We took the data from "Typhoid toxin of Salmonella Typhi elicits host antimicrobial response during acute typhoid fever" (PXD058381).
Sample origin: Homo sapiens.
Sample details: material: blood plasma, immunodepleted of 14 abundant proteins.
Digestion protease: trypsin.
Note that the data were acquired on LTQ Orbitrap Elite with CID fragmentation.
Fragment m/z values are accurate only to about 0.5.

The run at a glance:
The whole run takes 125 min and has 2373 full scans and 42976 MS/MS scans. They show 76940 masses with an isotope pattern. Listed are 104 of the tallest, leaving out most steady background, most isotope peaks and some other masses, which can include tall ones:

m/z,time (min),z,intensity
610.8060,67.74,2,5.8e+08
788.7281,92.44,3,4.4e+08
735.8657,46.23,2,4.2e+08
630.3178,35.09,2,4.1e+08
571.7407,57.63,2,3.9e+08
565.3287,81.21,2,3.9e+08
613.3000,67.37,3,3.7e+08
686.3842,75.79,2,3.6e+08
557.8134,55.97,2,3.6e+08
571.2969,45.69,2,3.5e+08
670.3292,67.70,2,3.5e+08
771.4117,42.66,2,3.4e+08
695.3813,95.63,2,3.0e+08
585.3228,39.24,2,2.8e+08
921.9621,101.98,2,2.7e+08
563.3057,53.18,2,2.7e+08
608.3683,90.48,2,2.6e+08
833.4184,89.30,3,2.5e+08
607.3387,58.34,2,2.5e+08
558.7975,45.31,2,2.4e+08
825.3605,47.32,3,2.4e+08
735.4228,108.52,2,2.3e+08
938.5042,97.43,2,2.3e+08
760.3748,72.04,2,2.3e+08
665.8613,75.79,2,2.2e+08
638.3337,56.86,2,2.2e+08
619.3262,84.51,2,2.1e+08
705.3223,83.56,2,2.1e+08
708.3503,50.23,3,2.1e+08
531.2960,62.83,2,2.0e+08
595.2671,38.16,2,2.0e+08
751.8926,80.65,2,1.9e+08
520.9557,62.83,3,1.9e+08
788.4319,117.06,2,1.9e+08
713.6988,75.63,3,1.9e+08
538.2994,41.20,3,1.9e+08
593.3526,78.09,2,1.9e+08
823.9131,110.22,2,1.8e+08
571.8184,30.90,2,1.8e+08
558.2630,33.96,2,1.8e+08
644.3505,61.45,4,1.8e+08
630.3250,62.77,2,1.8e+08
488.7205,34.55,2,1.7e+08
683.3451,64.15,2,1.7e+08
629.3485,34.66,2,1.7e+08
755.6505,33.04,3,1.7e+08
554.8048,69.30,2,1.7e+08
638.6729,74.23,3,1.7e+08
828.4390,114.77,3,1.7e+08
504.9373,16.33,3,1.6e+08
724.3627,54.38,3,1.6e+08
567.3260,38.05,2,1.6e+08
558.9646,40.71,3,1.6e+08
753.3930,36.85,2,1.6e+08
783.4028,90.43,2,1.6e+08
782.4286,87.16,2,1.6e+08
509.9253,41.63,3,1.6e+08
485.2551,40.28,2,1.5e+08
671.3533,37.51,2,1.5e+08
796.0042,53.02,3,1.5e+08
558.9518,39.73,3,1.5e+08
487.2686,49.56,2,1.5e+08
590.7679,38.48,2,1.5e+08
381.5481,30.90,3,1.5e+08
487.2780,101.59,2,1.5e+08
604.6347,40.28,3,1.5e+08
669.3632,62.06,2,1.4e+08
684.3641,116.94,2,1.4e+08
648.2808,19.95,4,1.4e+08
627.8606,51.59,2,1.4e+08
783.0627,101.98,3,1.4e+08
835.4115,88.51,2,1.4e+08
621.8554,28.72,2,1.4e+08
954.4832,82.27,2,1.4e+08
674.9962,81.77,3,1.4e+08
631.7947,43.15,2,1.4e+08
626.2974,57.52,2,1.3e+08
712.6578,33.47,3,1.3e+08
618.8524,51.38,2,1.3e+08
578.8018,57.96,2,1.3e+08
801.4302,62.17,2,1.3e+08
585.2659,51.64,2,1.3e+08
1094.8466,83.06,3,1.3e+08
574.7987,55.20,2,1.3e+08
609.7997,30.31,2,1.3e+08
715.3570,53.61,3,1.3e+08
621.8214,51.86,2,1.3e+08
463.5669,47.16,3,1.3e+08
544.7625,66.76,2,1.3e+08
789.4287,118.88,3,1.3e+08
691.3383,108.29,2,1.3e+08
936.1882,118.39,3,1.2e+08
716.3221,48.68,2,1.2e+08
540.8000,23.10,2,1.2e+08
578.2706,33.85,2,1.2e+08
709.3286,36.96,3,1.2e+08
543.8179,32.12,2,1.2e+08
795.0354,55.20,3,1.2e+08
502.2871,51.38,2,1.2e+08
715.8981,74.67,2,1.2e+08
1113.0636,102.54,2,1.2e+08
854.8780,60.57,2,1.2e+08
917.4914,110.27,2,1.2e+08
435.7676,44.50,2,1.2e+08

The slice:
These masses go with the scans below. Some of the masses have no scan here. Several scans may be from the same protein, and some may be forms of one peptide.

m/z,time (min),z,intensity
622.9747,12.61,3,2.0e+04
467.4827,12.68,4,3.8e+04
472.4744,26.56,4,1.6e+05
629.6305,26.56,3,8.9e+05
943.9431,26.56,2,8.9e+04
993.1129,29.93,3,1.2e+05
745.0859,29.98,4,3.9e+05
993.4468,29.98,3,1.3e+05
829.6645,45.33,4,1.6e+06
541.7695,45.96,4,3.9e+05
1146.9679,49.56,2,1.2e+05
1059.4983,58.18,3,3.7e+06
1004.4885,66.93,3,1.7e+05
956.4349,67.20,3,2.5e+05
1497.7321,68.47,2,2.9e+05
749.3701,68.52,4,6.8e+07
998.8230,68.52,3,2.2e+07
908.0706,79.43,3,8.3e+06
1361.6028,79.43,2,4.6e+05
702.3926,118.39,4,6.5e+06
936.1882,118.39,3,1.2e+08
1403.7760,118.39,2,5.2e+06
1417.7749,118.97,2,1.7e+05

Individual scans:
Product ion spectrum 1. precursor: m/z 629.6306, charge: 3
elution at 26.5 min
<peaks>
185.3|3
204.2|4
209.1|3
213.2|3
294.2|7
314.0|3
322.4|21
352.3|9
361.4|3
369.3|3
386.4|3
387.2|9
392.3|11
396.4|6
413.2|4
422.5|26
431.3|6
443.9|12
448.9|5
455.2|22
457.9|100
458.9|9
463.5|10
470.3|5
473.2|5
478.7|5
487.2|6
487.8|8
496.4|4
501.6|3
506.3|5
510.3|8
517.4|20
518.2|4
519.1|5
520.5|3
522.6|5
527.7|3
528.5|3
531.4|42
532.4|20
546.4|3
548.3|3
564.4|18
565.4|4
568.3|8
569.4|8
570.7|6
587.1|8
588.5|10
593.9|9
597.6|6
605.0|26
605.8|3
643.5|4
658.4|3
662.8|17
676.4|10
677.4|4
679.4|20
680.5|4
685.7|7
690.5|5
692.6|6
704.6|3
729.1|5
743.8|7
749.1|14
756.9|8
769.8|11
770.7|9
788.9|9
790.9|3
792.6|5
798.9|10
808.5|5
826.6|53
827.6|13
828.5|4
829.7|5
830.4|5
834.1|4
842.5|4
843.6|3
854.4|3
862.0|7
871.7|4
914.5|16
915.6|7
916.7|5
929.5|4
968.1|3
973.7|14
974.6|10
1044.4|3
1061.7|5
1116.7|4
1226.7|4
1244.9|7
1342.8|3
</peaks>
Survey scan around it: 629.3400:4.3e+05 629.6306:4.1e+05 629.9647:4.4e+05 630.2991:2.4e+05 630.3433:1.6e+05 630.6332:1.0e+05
Peak labels: 204.2 (y2+), 294.2 (b2+), 322.4 (b5++), 392.3 (y4+), 422.5 (b7++), 431.3 (b3+), 457.9 (b8++), 463.5 (y5+), 510.3 (b4-H2O+), 531.4 (b9++), 546.4 (y6-H2O+), 564.4 (y6+), 565.4 (y6+ iso1), 605.0 (b10++), 643.5 (b5+), 679.4 (y7+), 826.6 (y8+), 827.6 (y8+ iso1), 842.5 (b15++), 914.5 (b8+), 915.6 (b8+ iso1), 973.7 (y9+), 974.6 (y9+ iso1), 1061.7 (b9+)
Peptide: HRHPDEAAFFDTASTGK (prob. 99%)
Protein: Fibrinogen alpha chain (FGA, P02671)

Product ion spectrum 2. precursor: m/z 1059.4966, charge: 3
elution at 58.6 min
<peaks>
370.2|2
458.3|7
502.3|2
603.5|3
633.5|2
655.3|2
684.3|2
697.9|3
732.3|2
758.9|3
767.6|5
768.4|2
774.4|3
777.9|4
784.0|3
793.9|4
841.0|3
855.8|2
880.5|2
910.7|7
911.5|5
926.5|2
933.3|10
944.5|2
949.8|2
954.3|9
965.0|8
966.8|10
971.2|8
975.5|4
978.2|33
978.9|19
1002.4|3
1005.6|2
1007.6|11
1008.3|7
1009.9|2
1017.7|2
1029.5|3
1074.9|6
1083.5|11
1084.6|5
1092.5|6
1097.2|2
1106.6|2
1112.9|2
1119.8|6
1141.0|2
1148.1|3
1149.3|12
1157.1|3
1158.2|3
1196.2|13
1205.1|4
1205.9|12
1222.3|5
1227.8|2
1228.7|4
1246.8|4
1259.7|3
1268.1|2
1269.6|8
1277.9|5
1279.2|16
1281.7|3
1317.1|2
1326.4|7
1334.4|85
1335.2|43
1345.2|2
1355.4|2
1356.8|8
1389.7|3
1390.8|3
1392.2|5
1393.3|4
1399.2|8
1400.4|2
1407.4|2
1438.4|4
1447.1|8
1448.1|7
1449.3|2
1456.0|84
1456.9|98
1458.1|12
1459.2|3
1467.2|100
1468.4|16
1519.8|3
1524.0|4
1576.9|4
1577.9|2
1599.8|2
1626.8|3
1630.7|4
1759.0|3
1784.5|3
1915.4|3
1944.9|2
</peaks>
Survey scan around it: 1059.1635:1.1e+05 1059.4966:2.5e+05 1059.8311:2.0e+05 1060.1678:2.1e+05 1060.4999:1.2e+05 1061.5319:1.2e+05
Peak labels: 777.9 (b13++), 966.8 (y16-H2O++ or y16-NH3++), 975.5 (y16++), 1157.1 (y19++), 1205.9 (y20++), 1279.2 (y21++), 1356.8 (b11+), 1456.0 (y24++), 1467.2 (b24++)
Peptide: HQPQEFPTYVEPTN(deam)DEIC(cam)EAFRKDPK (prob. 65%)
Protein: Vitamin D-binding protein (GC, P02774), if the peptide is right

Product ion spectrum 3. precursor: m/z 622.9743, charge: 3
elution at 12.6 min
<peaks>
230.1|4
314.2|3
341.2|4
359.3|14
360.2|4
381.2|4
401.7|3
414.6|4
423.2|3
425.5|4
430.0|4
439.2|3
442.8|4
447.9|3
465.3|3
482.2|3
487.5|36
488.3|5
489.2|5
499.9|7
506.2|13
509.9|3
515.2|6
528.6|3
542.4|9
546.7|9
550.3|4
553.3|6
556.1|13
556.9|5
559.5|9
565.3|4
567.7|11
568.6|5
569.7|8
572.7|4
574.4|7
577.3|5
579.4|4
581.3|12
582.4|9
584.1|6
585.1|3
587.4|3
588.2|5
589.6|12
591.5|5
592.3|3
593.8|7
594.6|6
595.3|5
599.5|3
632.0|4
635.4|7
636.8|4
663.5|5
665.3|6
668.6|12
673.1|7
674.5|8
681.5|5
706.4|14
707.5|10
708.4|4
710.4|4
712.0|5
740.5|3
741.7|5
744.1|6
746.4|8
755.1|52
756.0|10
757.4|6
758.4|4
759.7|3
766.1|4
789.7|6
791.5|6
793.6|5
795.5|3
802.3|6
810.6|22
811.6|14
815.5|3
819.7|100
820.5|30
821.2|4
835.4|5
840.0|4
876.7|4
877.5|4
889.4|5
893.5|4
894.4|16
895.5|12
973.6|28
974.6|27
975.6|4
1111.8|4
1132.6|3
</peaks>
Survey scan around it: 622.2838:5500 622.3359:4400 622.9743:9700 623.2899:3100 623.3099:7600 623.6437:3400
Peak labels: 359.3 (y3+ or b3+), 487.5 (y9++), 506.2 (y4+), 546.7 (y15+++ or y10-H2O++), 556.1 (y10++), 581.3 (b11++), 589.6 (y16+++), 635.4 (y5+), 706.4 (y6+), 755.1 (y14++ or b14++), 757.4 (b7+), 810.6 (y15-H2O++), 819.7 (y15++ or y7+), 894.4 (b8+), 973.6 (y9+)
Peptide: TKESSSHHPGIAEFPSR (prob. 99%)
Protein: Fibrinogen alpha chain (FGA, P02671)

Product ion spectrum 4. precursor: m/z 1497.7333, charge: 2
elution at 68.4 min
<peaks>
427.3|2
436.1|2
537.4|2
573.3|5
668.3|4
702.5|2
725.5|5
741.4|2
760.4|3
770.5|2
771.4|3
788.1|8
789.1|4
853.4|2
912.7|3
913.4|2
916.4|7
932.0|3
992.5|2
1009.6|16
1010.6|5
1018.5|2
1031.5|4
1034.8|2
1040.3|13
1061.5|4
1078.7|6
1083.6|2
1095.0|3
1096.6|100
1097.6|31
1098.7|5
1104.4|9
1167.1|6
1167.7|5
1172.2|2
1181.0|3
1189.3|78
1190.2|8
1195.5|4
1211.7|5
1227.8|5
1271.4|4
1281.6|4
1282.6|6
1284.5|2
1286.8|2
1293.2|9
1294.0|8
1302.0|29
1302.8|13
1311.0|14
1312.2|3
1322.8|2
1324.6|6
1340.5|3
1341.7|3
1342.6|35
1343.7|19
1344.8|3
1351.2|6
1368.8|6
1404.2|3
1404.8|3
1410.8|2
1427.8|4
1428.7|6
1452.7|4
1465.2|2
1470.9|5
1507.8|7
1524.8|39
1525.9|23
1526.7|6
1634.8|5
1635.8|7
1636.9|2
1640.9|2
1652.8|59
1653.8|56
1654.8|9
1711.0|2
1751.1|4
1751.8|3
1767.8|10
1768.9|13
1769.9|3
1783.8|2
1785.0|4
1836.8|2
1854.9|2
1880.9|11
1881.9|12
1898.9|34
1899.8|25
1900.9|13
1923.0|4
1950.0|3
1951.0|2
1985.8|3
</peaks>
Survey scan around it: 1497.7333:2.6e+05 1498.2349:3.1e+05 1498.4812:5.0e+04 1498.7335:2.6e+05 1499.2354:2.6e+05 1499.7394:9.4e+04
Peak labels: 573.3 (y5+), 702.5 (y6+), 760.4 (a8+), 771.4 (b8-NH3+), 916.4 (b9+), 992.5 (y9-NH3+), 1009.6 (y9+), 1010.6 (y9+ iso1), 1040.3 (y19++), 1096.6 (y10+), 1097.6 (y10+ iso1), 1104.4 (y20++), 1189.3 (y22++), 1311.0 (y24++), 1324.6 (b13-H2O+), 1342.6 (b13+), 1343.7 (b13+ iso1), 1427.8 (y13+), 1452.7 (b14-H2O+), 1470.9 (b14+), 1507.8 (y14-NH3+), 1524.8 (y14+), 1525.9 (y14+ iso1), 1634.8 (y15-H2O+), 1635.8 (y15-NH3+), 1652.8 (y15+), 1653.8 (y15+ iso1), 1654.8 (b16+), 1767.8 (y16+), 1768.9 (y16+ iso1), 1783.8 (b17+), 1880.9 (y17+), 1898.9 (b18+), 1899.8 (b18+ iso1), 1985.8 (b19+)
Peptide: GMADQDGLKPTIDKPSEDSPPLEMLGPR (prob. 99%)
Protein: Inter-alpha-trypsin inhibitor heavy chain H1 (ITIH1, P19827)

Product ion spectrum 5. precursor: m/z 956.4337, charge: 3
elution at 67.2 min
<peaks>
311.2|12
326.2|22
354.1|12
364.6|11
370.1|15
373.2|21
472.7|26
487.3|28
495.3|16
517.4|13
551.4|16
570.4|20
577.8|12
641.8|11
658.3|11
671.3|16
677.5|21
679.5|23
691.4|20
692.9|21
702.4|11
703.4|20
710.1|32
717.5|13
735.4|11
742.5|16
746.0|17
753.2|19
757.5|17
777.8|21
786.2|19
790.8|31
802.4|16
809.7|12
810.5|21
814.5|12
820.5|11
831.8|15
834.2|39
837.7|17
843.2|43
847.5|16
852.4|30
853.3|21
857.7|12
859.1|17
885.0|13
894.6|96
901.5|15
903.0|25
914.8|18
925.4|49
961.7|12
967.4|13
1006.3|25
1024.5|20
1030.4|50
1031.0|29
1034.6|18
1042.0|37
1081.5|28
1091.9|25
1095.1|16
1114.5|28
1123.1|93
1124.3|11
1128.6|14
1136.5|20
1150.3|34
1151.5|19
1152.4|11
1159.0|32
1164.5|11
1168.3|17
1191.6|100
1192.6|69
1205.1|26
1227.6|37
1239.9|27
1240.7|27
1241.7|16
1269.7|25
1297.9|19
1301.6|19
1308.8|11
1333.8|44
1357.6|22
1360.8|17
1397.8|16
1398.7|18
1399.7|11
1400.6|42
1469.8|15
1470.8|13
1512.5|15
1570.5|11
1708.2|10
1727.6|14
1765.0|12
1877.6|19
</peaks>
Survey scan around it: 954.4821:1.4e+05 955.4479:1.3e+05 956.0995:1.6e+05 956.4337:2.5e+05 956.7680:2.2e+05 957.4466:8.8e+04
Peak labels: 551.4 (y4+), 735.4 (b14++), 786.2 (b15++), 1006.3 (y8-NH3+), 1030.4 (y17++), 1123.1 (y19++), 1136.5 (y9+), 1191.6 (y20++), 1269.7 (b12+), 1360.8 (b24++), 1397.8 (y11+), 1469.8 (b14+), 1470.8 (b14+ iso1)
Peptide: ADVQAHGEGQEFSITC(cam)LVDEEEM(ox)KK as its M+1 isotope (prob. 60%)
Protein: Inter-alpha-trypsin inhibitor heavy chain H1 (ITIH1, P19827), if the peptide is right

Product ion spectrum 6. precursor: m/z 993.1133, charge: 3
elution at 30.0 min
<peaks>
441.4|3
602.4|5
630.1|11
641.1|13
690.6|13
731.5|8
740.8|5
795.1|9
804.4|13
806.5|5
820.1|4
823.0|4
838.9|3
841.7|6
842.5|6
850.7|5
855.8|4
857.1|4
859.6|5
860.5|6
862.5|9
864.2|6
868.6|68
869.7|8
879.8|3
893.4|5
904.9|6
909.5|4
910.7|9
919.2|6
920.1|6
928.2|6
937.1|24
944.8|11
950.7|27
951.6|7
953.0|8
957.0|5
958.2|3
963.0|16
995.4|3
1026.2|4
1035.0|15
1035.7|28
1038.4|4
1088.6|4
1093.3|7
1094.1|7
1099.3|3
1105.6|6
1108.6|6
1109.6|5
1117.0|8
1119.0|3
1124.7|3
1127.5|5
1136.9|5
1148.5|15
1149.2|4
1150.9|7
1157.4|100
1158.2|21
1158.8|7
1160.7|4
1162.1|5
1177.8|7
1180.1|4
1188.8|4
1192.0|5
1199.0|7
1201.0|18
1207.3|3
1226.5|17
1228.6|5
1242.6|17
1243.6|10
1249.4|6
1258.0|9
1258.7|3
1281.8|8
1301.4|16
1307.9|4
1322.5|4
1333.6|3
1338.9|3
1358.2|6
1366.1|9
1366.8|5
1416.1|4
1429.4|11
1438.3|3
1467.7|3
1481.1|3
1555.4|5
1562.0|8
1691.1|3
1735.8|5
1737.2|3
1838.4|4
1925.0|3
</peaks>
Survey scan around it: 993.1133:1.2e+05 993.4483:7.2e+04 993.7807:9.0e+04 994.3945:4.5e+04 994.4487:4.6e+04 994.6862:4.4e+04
Peak labels: 602.4 (y5+), 641.1 (y10++), 690.6 (y18+++ or b13-NH3++), 731.5 (y6+), 820.1 (y14++), 842.5 (y7-NH3+), 868.6 (y15++), 909.5 (b8+), 937.1 (y16++), 944.8 (b25+++), 1035.0 (y18++), 1105.6 (b10+), 1108.6 (y19++), 1148.5 (y20-H2O++ or y20-NH3++), 1157.4 (y20++), 1201.0 (y21++), 1242.6 (b11+), 1243.6 (b11+ iso1), 1258.0 (y22++), 1301.4 (y23++), 1366.1 (y24++), 1416.1 (b25++), 1735.8 (y15+)
Peptide: SC(cam)ESNSPFPVHPGTAEC(cam)C(cam)TKEGLERK (prob. 99%)
Protein: Vitamin D-binding protein (GC, P02774)

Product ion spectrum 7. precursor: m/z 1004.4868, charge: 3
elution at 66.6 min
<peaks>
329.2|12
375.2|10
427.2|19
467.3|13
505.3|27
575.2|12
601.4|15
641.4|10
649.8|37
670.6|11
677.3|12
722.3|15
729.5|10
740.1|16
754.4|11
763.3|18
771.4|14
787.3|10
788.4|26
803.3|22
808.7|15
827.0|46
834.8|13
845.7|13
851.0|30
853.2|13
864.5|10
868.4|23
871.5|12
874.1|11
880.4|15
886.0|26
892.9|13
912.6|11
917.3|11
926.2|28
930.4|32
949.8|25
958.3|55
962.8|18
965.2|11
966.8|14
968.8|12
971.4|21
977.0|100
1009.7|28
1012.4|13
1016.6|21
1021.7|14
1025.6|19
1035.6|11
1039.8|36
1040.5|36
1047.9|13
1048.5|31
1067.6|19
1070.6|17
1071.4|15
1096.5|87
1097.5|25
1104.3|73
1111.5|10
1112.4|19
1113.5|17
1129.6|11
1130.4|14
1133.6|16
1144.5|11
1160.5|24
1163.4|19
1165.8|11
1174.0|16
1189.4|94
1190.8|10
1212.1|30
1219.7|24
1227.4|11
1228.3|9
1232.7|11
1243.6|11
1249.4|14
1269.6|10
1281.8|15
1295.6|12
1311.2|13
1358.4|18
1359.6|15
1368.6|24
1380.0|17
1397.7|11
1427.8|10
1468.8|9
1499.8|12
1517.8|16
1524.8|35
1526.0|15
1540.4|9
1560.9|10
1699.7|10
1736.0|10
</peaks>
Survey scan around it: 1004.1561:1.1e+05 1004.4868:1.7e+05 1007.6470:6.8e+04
Peak labels: 329.2 (y3+), 763.3 (y14++), 787.3 (b8-NH3+ or y22-H2O+++), 827.0 (y15++), 912.6 (y8+), 958.3 (b18++), 1009.7 (y9+), 1039.8 (y19++), 1096.5 (y10+), 1097.5 (y10+ iso1), 1104.3 (y20++), 1130.4 (b11+), 1189.4 (y22++), 1219.7 (b23++), 1243.6 (b12+), 1368.6 (y25++), 1427.8 (y13+), 1524.8 (y14+), 1526.0 (y14+ iso1)
Peptide: GM(ox)ADQDGLKPTIDKPSEDSPPLEMLGPR as its M+1 isotope (prob. 85%)
Protein: Inter-alpha-trypsin inhibitor heavy chain H1 (ITIH1, P19827)

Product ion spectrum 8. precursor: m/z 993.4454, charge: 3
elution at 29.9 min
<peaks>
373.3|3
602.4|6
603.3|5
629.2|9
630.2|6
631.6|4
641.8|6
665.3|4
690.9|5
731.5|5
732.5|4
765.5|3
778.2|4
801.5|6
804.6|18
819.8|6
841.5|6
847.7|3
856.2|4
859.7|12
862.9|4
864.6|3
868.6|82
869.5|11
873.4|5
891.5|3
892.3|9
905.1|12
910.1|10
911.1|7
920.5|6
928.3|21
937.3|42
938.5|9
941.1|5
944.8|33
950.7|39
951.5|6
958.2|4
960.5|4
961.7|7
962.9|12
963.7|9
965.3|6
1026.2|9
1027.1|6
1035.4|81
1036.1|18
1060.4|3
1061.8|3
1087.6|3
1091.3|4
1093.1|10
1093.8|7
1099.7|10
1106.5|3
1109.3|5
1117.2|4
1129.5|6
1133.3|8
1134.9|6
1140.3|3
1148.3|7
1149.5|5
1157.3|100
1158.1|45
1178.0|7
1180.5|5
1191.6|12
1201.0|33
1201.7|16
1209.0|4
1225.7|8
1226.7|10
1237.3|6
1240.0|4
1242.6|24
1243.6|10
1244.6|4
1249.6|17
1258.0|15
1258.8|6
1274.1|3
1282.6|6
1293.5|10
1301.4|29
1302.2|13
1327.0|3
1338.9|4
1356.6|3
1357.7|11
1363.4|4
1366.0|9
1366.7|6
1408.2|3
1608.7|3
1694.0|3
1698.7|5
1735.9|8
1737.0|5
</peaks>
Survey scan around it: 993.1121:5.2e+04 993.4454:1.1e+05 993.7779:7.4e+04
Peak labels: none
Peptide: none found

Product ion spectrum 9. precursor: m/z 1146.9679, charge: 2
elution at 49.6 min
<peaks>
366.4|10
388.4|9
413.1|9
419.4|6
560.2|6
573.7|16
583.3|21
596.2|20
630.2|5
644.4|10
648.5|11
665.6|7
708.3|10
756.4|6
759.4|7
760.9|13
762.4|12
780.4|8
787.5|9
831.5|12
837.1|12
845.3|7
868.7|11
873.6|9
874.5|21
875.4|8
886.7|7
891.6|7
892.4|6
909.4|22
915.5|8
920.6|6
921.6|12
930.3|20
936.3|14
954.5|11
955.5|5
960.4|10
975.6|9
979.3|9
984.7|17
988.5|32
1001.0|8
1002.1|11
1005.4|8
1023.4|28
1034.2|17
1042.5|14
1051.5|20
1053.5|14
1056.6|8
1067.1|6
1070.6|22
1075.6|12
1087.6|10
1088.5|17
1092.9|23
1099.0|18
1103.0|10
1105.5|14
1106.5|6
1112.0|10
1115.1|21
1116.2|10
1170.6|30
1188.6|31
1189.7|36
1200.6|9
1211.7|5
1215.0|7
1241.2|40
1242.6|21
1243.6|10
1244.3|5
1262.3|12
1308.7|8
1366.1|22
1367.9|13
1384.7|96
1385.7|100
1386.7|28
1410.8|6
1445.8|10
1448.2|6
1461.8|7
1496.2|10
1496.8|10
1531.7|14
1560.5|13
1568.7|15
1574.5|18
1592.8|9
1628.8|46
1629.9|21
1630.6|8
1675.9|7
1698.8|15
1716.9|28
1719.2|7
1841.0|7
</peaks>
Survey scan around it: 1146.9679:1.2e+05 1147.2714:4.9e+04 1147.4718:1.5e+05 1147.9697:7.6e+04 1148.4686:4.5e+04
Relative to scan 6, this peptide measures about 684.40 Da lighter. Shared peaks include that scan's b8+, b10+ and b11+. Shifted by that mass, divided by the ion's charge: scan 6's y15+ to 1051.5 (y9+ here), y22++ to 915.5 (y16++ here), y24++ to 1023.4 (y18++ here).
Peak labels: 560.2 (b5-H2O+), 596.2 (y4+), 644.4 (y11++), 708.3 (y5-NH3+), 762.4 (b7+), 909.4 (b8+), 915.5 (y16++), 954.5 (y8+), 955.5 (y8+ iso1), 988.5 (b9-H2O+), 1023.4 (y18++), 1051.5 (y9+), 1088.5 (b10-NH3+), 1105.5 (b10+), 1106.5 (b10+ iso1), 1170.6 (y10-H2O+), 1188.6 (y10+), 1242.6 (b11+), 1243.6 (b11+ iso1), 1384.7 (y12+), 1385.7 (y12+ iso1), 1531.7 (y13+), 1568.7 (b15+), 1628.8 (y14+), 1629.9 (y14+ iso1), 1698.8 (y15-NH3+)
Peptide: SC(cam)ESNSPFPVHPGTAEC(cam)C(cam)T(fo)K (prob. 80%); or SC(cam)ESNSPFPVHPGTAEC(cam)C(cam)TK(fo) (prob. 5%)
Protein: Vitamin D-binding protein (GC, P02774)

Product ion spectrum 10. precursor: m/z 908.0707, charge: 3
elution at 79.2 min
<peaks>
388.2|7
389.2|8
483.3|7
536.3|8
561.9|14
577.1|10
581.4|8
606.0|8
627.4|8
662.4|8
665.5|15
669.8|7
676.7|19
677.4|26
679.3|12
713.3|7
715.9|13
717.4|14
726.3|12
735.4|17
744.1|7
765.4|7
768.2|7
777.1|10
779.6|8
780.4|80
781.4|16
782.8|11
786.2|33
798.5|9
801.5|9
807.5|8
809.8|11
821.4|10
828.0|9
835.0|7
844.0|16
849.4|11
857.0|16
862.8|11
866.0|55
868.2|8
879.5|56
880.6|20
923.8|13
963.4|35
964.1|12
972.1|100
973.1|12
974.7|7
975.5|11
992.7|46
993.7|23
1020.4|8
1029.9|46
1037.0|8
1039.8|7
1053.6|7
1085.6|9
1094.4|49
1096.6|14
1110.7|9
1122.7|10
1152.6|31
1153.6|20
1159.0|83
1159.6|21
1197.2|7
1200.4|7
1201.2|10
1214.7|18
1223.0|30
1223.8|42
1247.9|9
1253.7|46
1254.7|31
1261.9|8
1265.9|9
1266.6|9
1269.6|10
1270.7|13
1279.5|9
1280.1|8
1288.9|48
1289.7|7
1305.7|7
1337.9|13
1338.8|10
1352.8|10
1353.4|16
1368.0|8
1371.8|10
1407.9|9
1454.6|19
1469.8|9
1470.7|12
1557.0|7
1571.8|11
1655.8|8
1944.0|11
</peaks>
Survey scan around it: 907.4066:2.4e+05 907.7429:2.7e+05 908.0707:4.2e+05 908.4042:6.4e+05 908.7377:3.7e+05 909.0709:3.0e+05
Peak labels: 389.2 (y3-H2O+), 536.3 (y4+), 561.9 (b11++), 577.1 (y9++), 662.4 (b7-NH3+), 665.5 (y5+), 669.8 (b13-H2O++), 735.4 (b14++), 777.1 (b15-H2O++), 780.4 (y6+), 781.4 (y6+ iso1), 786.2 (b15++), 879.5 (y7+), 880.6 (y7+ iso1), 972.1 (b18++), 975.5 (b10-H2O+ or y8-NH3+), 992.7 (y8+), 993.7 (y8+ iso1), 1029.9 (b19++), 1094.4 (b20++), 1110.7 (y19-H2O++), 1122.7 (b11+), 1152.6 (y9+), 1153.6 (y9+ iso1), 1159.0 (b21++), 1223.0 (b22++), 1253.7 (y10+), 1254.7 (y10+ iso1), 1269.6 (b12+), 1288.9 (b23++), 1469.8 (b14+)
Peptide: ADVQAHGEGQEFSITC(cam)LVDEEEMK (prob. 99%)
Protein: Inter-alpha-trypsin inhibitor heavy chain H1 (ITIH1, P19827)

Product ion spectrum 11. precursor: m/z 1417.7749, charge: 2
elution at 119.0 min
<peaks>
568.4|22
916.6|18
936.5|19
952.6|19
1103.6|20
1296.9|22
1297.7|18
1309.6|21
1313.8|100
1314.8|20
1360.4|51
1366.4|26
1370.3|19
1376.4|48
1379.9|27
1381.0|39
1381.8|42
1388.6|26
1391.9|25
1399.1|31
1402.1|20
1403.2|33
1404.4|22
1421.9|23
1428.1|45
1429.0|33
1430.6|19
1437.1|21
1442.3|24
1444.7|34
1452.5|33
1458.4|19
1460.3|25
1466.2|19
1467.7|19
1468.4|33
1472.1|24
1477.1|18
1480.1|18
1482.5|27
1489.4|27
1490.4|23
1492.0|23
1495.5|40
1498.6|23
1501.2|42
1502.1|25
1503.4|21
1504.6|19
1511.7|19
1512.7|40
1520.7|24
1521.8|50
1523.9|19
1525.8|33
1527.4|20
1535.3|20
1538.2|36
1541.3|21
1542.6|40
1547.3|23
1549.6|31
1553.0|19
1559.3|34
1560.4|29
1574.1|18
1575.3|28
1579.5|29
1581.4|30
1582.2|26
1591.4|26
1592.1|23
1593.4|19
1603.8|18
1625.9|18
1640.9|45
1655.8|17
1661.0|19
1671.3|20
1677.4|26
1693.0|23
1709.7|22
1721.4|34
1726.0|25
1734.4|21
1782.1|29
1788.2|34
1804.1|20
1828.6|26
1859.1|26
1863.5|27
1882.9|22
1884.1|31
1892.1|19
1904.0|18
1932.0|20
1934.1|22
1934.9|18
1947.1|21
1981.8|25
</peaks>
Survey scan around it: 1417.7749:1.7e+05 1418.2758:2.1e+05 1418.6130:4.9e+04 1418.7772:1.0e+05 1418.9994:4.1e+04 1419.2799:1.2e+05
Peak labels: 568.4 (b5+), 952.6 (b9+), 1103.6 (y10+), 1309.6 (b12+), 1313.8 (y12+), 1314.8 (y12+ iso1), 1521.8 (b14+), 1525.8 (y14+), 1640.9 (y15+), 1882.9 (y17+), 1932.0 (b18+)
Peptide: (fo)-LAQKVPTADLEDVLPLAEDITNILSK (prob. 30%)
Protein: Vitamin D-binding protein (GC, P02774), if the peptide is right

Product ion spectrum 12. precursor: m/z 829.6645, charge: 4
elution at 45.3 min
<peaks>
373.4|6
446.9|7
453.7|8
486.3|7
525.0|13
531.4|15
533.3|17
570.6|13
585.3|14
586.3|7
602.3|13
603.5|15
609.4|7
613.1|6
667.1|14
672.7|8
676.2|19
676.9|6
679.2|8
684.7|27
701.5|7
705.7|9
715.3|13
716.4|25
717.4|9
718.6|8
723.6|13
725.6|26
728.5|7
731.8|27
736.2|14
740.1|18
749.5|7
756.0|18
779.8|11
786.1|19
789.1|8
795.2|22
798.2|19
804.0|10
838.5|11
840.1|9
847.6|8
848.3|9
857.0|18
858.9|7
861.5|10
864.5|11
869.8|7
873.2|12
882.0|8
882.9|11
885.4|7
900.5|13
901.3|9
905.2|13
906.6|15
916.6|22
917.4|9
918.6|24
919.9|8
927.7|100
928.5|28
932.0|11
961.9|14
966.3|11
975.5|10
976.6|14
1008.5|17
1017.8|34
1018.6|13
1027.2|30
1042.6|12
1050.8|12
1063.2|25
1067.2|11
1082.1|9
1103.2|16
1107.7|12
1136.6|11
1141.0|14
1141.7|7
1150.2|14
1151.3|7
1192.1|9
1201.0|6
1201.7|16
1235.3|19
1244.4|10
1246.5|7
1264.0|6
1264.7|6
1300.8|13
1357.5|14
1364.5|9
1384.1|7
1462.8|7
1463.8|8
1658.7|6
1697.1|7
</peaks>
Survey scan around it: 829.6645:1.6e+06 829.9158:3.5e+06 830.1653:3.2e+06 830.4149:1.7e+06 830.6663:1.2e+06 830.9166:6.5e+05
Peak labels: 585.3 (y5-H2O+), 603.5 (y5+), 676.2 (b12++), 716.4 (y6+), 717.4 (y6+ iso1), 740.1 (b13++), 804.0 (b14++), 838.5 (b7+ or b15-H2O++), 847.6 (b15++), 916.6 (y8+), 917.4 (y8+ iso1), 918.6 (b8-NH3+ or b16-H2O++), 919.9 (y16++), 927.7 (b16++), 1017.8 (y9+), 1018.6 (y9+ iso1), 1150.2 (b20++), 1201.0 (b21++), 1235.3 (b22-H2O++), 1244.4 (b22++), 1264.7 (y11+), 1300.8 (b23++), 1357.5 (b24++), 1462.8 (y13+), 1463.8 (y13+ iso1)
Peptide: KGHVLFRPTVSQQQSC(cam)PTC(cam)STSLLN(deam)GHFK (prob. 85%)
Protein: Inter-alpha-trypsin inhibitor heavy chain H1 (ITIH1, P19827)

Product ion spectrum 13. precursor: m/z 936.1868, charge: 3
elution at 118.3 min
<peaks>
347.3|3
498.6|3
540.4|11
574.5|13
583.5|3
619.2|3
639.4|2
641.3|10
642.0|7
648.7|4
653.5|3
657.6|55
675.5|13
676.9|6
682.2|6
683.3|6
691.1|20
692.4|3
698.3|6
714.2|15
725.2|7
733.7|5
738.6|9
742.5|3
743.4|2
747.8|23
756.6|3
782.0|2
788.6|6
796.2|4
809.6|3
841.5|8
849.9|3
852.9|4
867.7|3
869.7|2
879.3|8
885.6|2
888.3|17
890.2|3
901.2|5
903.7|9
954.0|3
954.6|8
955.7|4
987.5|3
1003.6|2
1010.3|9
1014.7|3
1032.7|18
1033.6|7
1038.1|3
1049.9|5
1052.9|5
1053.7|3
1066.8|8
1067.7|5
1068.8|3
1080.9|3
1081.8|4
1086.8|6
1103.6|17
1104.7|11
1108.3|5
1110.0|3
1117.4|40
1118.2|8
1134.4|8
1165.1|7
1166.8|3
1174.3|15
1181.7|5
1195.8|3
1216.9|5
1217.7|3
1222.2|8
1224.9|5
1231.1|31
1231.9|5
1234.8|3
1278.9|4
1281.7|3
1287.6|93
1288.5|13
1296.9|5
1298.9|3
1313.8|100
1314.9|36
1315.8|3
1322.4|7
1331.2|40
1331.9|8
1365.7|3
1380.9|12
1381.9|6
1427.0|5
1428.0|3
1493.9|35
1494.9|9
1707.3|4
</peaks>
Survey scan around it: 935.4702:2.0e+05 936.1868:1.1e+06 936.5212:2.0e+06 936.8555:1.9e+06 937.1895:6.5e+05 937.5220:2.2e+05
Peak labels: 347.3 (y3+), 540.4 (b5+), 574.5 (y5+), 641.3 (b12++), 657.6 (y12++), 675.5 (y6+), 691.1 (b13++), 714.2 (y13++), 738.6 (b7+ or b14-H2O++), 747.8 (b14++), 788.6 (y7+), 796.2 (b15++), 809.6 (b8+), 888.3 (b17++), 903.7 (y8+), 1010.3 (b19++), 1014.7 (y9-H2O+), 1032.7 (y9+), 1033.6 (y9+ iso1), 1066.8 (b20++), 1103.6 (y10+), 1104.7 (y10+ iso1), 1117.4 (b21++), 1134.4 (y21++), 1166.8 (b11+), 1174.3 (b22++), 1216.9 (y11+), 1217.7 (y11+ iso1), 1231.1 (b23++), 1281.7 (b12+), 1287.6 (b24++), 1313.8 (y12+), 1314.9 (y12+ iso1), 1331.2 (b25++), 1380.9 (b13+), 1381.9 (b13+ iso1), 1427.0 (y13+), 1428.0 (y13+ iso1), 1493.9 (b14+), 1494.9 (b14+ iso1)
Peptide: LAQKVPTADLEDVLPLAEDITNILSK (prob. 99%)
Protein: Vitamin D-binding protein (GC, P02774)

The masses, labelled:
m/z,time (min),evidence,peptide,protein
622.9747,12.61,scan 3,TKESSSHHPGIAEFPSR,FGA
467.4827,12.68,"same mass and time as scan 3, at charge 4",TKESSSHHPGIAEFPSR,FGA
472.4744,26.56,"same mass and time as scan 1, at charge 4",HRHPDEAAFFDTASTGK,FGA
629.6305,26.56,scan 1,HRHPDEAAFFDTASTGK,FGA
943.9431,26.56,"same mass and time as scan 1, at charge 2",HRHPDEAAFFDTASTGK,FGA
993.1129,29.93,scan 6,SC(cam)ESNSPFPVHPGTAEC(cam)C(cam)TKEGLERK,GC
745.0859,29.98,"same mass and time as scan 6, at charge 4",SC(cam)ESNSPFPVHPGTAEC(cam)C(cam)TKEGLERK,GC
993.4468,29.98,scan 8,unlabelled,-
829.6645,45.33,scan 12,KGHVLFRPTVSQQQSC(cam)PTC(cam)STSLLN(deam)GHFK,ITIH1
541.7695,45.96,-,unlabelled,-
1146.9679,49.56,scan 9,SC(cam)ESNSPFPVHPGTAEC(cam)C(cam)T(fo)K (site uncertain),GC
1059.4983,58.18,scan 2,HQPQEFPTYVEPTN(deam)DEIC(cam)EAFRKDPK (uncertain),"GC, if the peptide is right"
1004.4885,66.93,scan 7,GM(ox)ADQDGLKPTIDKPSEDSPPLEMLGPR as its M+1 isotope,ITIH1
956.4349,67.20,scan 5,ADVQAHGEGQEFSITC(cam)LVDEEEM(ox)KK as its M+1 isotope (uncertain),"ITIH1, if the peptide is right"
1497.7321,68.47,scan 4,GMADQDGLKPTIDKPSEDSPPLEMLGPR,ITIH1
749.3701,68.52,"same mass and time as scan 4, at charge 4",GMADQDGLKPTIDKPSEDSPPLEMLGPR,ITIH1
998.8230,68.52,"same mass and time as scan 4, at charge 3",GMADQDGLKPTIDKPSEDSPPLEMLGPR,ITIH1
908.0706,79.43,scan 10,ADVQAHGEGQEFSITC(cam)LVDEEEMK,ITIH1
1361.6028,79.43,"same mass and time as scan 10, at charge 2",ADVQAHGEGQEFSITC(cam)LVDEEEMK,ITIH1
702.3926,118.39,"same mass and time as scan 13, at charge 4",LAQKVPTADLEDVLPLAEDITNILSK,GC
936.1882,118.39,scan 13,LAQKVPTADLEDVLPLAEDITNILSK,GC
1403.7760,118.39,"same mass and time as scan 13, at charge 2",LAQKVPTADLEDVLPLAEDITNILSK,GC
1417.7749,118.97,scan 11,(fo)-LAQKVPTADLEDVLPLAEDITNILSK (only a guess),"GC, if the peptide is right"

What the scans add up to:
- Scans 1 and 3: 2 peptides of Fibrinogen alpha chain (FGA, P02671). These scans cover residues 511-527 and 557-573 of its 866 residues.
- Scans 4, 7, 10 and 12: 3 peptides of Inter-alpha-trypsin inhibitor heavy chain H1 (ITIH1, P19827). These scans cover residues 229-257, 525-548 and 613-640 of its 911 residues. Scan 5 may belong here too.
- Scans 6, 9 and 13: 3 peptides of Vitamin D-binding protein (GC, P02774). These scans cover residues 95-120 and 239-264 of its 474 residues. Scans 2 and 11 may belong here too.